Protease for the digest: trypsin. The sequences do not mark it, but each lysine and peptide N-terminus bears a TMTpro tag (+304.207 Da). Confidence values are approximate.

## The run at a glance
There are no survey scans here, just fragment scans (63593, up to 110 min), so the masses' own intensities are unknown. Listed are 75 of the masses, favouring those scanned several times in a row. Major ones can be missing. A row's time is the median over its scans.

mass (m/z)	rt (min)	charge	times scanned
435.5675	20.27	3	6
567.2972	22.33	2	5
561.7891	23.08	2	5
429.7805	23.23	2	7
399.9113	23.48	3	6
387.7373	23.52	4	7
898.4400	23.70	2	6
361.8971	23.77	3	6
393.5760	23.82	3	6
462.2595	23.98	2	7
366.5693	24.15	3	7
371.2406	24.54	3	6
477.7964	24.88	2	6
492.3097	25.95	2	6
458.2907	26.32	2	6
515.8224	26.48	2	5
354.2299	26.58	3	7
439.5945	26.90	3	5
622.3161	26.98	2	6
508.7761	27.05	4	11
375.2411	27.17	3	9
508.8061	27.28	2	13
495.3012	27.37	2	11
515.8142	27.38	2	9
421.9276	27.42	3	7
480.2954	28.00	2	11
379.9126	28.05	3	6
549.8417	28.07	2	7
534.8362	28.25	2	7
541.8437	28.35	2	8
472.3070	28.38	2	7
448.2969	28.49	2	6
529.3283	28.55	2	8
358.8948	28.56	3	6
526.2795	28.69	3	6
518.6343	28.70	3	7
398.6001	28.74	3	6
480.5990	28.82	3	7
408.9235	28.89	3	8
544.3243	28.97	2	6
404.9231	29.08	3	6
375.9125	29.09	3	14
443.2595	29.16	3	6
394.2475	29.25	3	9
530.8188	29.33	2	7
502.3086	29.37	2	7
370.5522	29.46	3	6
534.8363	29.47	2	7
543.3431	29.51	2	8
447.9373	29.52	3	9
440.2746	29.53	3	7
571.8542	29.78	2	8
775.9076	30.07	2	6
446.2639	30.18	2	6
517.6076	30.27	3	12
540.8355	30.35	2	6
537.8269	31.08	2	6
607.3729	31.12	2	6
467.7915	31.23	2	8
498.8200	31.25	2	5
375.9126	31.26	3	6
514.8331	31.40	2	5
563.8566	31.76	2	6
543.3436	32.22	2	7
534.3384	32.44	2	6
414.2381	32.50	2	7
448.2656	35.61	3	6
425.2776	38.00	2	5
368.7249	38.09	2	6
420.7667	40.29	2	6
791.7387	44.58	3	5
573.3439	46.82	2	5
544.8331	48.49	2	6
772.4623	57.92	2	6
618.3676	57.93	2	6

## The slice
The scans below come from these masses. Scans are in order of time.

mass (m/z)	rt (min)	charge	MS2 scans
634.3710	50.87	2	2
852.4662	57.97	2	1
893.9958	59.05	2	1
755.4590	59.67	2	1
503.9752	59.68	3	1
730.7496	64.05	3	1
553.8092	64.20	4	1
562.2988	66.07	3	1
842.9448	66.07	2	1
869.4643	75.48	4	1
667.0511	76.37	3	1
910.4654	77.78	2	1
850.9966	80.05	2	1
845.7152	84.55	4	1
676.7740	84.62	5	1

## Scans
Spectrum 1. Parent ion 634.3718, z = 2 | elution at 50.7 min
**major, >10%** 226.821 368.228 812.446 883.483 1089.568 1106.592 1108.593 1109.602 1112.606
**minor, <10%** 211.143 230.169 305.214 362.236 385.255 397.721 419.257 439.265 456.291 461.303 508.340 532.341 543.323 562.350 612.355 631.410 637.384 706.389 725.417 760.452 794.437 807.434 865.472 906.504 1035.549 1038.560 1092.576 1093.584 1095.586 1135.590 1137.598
Fragment matches:
305.214: whole tag
362.236: b1
368.228: y3-NH3
385.255: y3
439.265: y4-NH3
456.291: y4
461.303: b2
543.323: y5
562.350: b3
706.389: y6
725.417: b4
794.437: b5-H2O
807.434: y7
812.446: b5
865.472: b6-H2O
883.483: b6
906.504: y8
Suggested sequence: GVTYSAPLR 99%

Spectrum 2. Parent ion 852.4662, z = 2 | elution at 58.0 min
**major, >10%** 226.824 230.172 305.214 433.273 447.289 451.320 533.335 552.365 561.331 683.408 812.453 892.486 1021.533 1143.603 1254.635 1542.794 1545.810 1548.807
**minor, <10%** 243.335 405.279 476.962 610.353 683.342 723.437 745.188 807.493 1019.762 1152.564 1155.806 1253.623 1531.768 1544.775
Fragment matches:
305.214: whole tag
405.279: a1
433.273: b1
451.320: y1
533.335: a2
552.365: y2
561.331: b2
683.408: y3
812.453: y4
892.486: b5
1021.533: b6
1143.603: y7
1152.564: b7
1253.623: b8
1254.635: y8-NH3
Suggested sequence: QQPSFEMTK 99%

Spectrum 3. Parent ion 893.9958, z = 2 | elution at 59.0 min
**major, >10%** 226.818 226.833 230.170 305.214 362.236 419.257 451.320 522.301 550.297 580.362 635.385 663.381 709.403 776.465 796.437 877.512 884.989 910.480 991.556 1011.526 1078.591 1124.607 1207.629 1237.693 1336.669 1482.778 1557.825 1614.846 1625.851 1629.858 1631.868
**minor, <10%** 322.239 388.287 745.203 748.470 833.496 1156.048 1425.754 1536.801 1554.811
Fragment matches:
305.214: whole tag
362.236: b1
419.257: b2
451.320: y1
522.301: a3
550.297: b3
580.362: y2
635.385: a4
663.381: b4
709.403: y3
748.470: a5
776.465: b5
796.437: y4
877.512: b6
884.989: precursor-H2O^2+
910.480: y5
991.556: b7
1011.526: y6
1078.591: b8
1124.607: y7
1207.629: b9
1237.693: y8
1336.669: b10
1425.754: y10
Suggested sequence: GGMILTNSEEK 99%

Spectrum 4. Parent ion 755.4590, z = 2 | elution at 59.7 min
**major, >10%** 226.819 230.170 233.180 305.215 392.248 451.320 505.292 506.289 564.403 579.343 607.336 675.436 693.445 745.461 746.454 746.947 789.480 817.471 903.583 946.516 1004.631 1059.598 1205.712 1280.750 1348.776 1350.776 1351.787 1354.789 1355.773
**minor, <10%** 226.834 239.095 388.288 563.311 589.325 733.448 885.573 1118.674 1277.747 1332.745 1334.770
Fragment matches:
305.215: whole tag
392.248: b1
451.320: y1
506.289: b2
564.403: y2
579.343: a3
589.325: b3-H2O
607.336: b3
675.436: y3-H2O
693.445: y3
746.454: precursor-H2O^2+
746.947: precursor-NH3^2+
789.480: a5
817.471: b5
885.573: y5-H2O
903.583: y5
946.516: b6
1004.631: y6
1059.598: b7
1118.674: y7
Suggested sequence: SNTPIELK 99%

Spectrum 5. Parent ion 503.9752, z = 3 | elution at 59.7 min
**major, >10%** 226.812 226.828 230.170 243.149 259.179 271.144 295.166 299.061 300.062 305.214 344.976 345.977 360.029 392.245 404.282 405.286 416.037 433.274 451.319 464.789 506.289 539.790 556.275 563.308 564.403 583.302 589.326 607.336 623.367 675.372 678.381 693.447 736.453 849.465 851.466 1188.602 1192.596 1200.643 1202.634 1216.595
Same neutral mass as scan 4, in a different charge state and at about the same time. Recurring here: scan 4's b1, b2, b3, y1, y2 and y3.
Fragment matches:
305.214: whole tag
392.245: b1
451.319: y1
506.289: b2
564.403: y2
589.326: b3-H2O
607.336: b3
693.447: y3
Suggested sequence: SNTPIELK 99%

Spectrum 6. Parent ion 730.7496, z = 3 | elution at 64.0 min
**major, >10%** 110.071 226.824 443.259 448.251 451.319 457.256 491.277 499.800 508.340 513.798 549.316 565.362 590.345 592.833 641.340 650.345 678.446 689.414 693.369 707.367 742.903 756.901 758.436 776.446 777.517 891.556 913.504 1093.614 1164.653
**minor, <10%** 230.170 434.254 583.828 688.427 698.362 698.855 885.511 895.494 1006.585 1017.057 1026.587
Fragment matches:
110.071: immonium H
448.251: b6-H2O^2+
451.319: y1
457.256: b6^2+
491.277: b2
508.340: y2
513.798: b7^2+
549.316: b8^2+
565.362: y3
583.828: b9-H2O^2+
590.345: b3
592.833: b9^2+
641.340: b10-H2O^2+
650.345: b10^2+
678.446: y4
689.414: b4
698.362: b11-H2O^2+
698.855: b11-NH3^2+
707.367: b11^2+
742.903: y12-NH3^2+
756.901: b12^2+
758.436: b5-H2O
776.446: b5
777.517: y5
885.511: a6
891.556: y6
895.494: b6-H2O
913.504: b6
1006.585: y7
1026.587: b7
1093.614: y8
1164.653: y9
Suggested sequence: GEVVSHIASDNVLGGK 99%

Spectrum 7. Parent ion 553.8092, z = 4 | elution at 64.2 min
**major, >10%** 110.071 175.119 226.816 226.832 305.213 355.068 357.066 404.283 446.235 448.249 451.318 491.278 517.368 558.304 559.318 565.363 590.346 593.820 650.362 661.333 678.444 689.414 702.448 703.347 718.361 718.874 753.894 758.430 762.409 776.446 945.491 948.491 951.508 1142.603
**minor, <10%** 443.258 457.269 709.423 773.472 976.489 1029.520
Against scan 6, the neutral mass is about 21.98 Da heavier. Recurring here: that scan's b2, b3, b4, b5, y1, y3 and y4. Shifted by that mass, divided by the ion's charge: that scan's b10^2+ to 661.333, b11^2+ to 718.361.
Fragment matches:
110.071: immonium H
305.213: whole tag
448.249: b6-H2O^2+
451.318: y1
491.278: b2
558.304: y8^2+
565.363: y3
590.346: b3
593.820: y9^2+
650.362: y10^2+
661.333: b10^2+
678.444: y4
689.414: b4
718.361: b11^2+
753.894: y12-NH3^2+
758.430: b5-H2O
762.409: y12^2+
776.446: b5
Suggested sequence: GEVVSHIASDNVLGGK + a sodium ion in place of a proton (+21.982 Da) (site open) 90%

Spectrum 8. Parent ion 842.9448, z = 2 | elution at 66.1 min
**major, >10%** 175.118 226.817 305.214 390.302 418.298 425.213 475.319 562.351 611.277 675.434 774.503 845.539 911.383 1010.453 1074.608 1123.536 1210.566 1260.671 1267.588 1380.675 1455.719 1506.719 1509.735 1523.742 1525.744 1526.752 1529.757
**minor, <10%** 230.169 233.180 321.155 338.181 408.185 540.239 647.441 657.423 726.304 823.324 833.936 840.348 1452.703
Fragment matches:
175.118: y1
305.214: whole tag
321.155: y2-NH3
338.181: y2
390.302: a1
408.185: y3-NH3
418.298: b1
425.213: y3
475.319: b2
540.239: y4
562.351: b3
611.277: y5
647.441: a4
657.423: b4-H2O
675.434: b4
726.304: y6
774.503: b5
823.324: y7-NH3
833.936: precursor-H2O^2+
840.348: y7
845.539: b6
911.383: y8
1010.453: y9
1074.608: b8
1123.536: y10
1210.566: y11
1260.671: b10
1267.588: y12
Suggested sequence: IGSLVANDADSYR 99%

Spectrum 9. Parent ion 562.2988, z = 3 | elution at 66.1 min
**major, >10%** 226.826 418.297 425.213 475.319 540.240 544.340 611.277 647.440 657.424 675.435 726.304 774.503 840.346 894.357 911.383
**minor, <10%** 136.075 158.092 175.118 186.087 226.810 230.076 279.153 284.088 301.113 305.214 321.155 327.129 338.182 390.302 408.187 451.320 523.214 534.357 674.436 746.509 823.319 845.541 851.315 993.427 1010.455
The same neutral mass as scan 8, in a different charge state and at about the same time. Shared peaks include scan 8's y2, y3, y4, y5, y6, y7, y8 and y9.
Fragment matches:
136.075: immonium Y
158.092: y1-NH3
175.118: y1
186.087: internal AN
230.076: internal ND
301.113: internal AND
305.214: whole tag
321.155: y2-NH3
338.182: y2
390.302: a1
408.187: y3-NH3
418.297: b1
425.213: y3
475.319: b2
523.214: y4-NH3
534.357: a3
540.240: y4
544.340: b3-H2O
611.277: y5
647.440: a4
657.424: b4-H2O
675.435: b4
726.304: y6
746.509: a5
774.503: b5
823.319: y7-NH3
840.346: y7
845.541: b6
894.357: y8-NH3
911.383: y8
993.427: y9-NH3
1010.455: y9
Suggested sequence: IGSLVANDADSYR 99%

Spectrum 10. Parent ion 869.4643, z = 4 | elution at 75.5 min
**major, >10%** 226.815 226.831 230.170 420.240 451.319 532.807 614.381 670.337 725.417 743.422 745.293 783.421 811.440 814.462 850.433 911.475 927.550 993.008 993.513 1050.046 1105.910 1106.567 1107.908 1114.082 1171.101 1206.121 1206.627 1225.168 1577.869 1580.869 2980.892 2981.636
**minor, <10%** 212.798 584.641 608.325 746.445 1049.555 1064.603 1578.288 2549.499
Fragment matches:
420.240: b1
451.319: y1
532.807: y6^2+
614.381: y2
670.337: b3
725.417: b7^2+
743.422: y3
783.421: b4
811.440: b9^2+
814.462: y4
911.475: b11^2+
927.550: y5
993.008: b12^2+
993.513: b12^2+ iso1
1049.555: b13^2+
1064.603: y6
1206.121: b16^2+
1206.627: b16^2+ iso1
Suggested sequence: DSYISFKGDEAYLQNAHIAEYK 99%

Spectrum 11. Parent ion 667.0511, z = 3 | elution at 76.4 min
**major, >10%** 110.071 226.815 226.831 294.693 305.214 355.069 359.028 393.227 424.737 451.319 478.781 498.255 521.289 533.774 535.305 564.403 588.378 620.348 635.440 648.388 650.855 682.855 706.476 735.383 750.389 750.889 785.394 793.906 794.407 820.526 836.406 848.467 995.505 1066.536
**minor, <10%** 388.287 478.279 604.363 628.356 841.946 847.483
Fragment matches:
305.214: whole tag
451.319: y1
535.305: a2
564.403: y2
635.440: y3
820.526: y5
995.505: b6
Suggested sequence: EEDFAVLAANALK 70%

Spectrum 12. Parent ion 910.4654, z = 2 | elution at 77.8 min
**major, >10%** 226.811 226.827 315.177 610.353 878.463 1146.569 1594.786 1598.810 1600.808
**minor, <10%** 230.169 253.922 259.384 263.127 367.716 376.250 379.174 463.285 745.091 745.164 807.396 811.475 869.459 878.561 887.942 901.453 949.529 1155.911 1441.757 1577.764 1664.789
Fragment matches:
315.177: y3-CH4SO
379.174: y3
463.285: b2
610.353: b3
807.396: y7-CH4SO
878.463: precursor-CH4SO^2+
901.453: precursor-H2O^2+
949.529: b6
1441.757: b10
Suggested sequence: GTFPLEYTLDGM[Oxidation]R 90%

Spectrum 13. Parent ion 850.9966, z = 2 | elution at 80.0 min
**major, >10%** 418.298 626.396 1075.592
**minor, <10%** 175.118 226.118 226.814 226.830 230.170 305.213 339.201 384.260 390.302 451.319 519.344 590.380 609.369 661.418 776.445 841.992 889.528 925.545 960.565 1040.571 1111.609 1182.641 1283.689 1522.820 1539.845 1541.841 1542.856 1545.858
Fragment matches:
175.118: y1
226.118: internal PQ
305.213: whole tag
339.201: internal PQL
384.260: y3-NH3
390.302: a1
418.298: b1
519.344: b2
590.380: b3
609.369: y5-NH3
626.396: y5
661.418: b4
776.445: b5
841.992: precursor-H2O^2+
889.528: b6
925.545: y8
960.565: b7
1040.571: y9
1075.592: b8
1111.609: y10
1182.641: y11
1283.689: y12
Suggested sequence: LTAADLADPQLLR 99%

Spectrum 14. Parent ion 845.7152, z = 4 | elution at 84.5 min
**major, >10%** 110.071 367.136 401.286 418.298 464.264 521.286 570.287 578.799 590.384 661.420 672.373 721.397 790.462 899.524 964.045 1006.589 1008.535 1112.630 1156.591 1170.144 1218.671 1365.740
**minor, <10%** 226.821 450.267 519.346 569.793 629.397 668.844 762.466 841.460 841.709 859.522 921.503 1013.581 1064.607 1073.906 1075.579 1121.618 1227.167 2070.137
Fragment matches:
110.071: immonium H
367.136: internal HND
401.286: y3
418.298: b1
464.264: b6^2+
519.346: b2
521.286: b7^2+
569.793: b8-H2O^2+
570.287: b8-NH3^2+
578.799: b8^2+
590.384: b3
629.397: y5
661.420: b4
668.844: b10-H2O^2+
672.373: b13^3+
721.397: b14^3+
762.466: a5
790.462: b5
841.460: precursor-NH3^4+
841.709: precursor-NH3^4+ iso1
859.522: internal PTVEK
899.524: y12^2+
921.503: y7
964.045: y13^2+
1006.589: internal PTVEKF
1008.535: y8
1013.581: y14^2+
1112.630: y16^2+
1121.618: y9
1156.591: b8
1170.144: y17^2+
1218.671: y10
1227.167: y18^2+
1365.740: y11
Suggested sequence: ITAAEHNDPTVEKFPISYEIDILR 99%

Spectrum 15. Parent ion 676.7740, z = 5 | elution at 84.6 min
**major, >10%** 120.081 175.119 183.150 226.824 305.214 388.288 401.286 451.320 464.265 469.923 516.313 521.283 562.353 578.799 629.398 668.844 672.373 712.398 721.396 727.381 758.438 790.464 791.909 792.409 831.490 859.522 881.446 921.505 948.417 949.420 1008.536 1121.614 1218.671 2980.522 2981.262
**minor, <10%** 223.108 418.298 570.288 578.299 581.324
The same neutral mass as scan 14, at another charge and at about the same time. Recurring here: that scan's b13^3+, b14^3+, y3, y5, y7, y8, y9 and y10.
Fragment matches:
120.081: immonium F
175.119: y1
305.214: whole tag
401.286: y3
418.298: b1
464.265: b6^2+
516.313: y4
521.283: b7^2+
562.353: internal EK
570.288: b8-NH3^2+
578.799: b8^2+
629.398: y5
668.844: b10-H2O^2+
672.373: b13^3+
721.396: b14^3+
727.381: b11^2+
758.438: y6
790.464: b5
791.909: b12^2+
792.409: b12^2+ iso1
859.522: internal PTVEK
921.505: y7
1008.536: y8
1121.614: y9
1218.671: y10
Suggested sequence: ITAAEHNDPTVEKFPISYEIDILR 99%

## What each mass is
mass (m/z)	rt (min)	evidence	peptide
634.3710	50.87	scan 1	GVTYSAPLR
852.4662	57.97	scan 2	QQPSFEMTK
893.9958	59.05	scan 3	GGMILTNSEEK
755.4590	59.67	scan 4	SNTPIELK
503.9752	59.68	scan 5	SNTPIELK
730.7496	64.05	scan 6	GEVVSHIASDNVLGGK
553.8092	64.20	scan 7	GEVVSHIASDNVLGGK and a sodium ion in place of a proton (+21.982 Da), position not fixed by the fragments
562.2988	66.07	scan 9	IGSLVANDADSYR
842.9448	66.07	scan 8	IGSLVANDADSYR
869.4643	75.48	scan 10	DSYISFKGDEAYLQNAHIAEYK
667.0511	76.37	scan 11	EEDFAVLAANALK (uncertain)
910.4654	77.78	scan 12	GTFPLEYTLDGM[Oxidation]R
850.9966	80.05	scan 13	LTAADLADPQLLR
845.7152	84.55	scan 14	ITAAEHNDPTVEKFPISYEIDILR
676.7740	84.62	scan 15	ITAAEHNDPTVEKFPISYEIDILR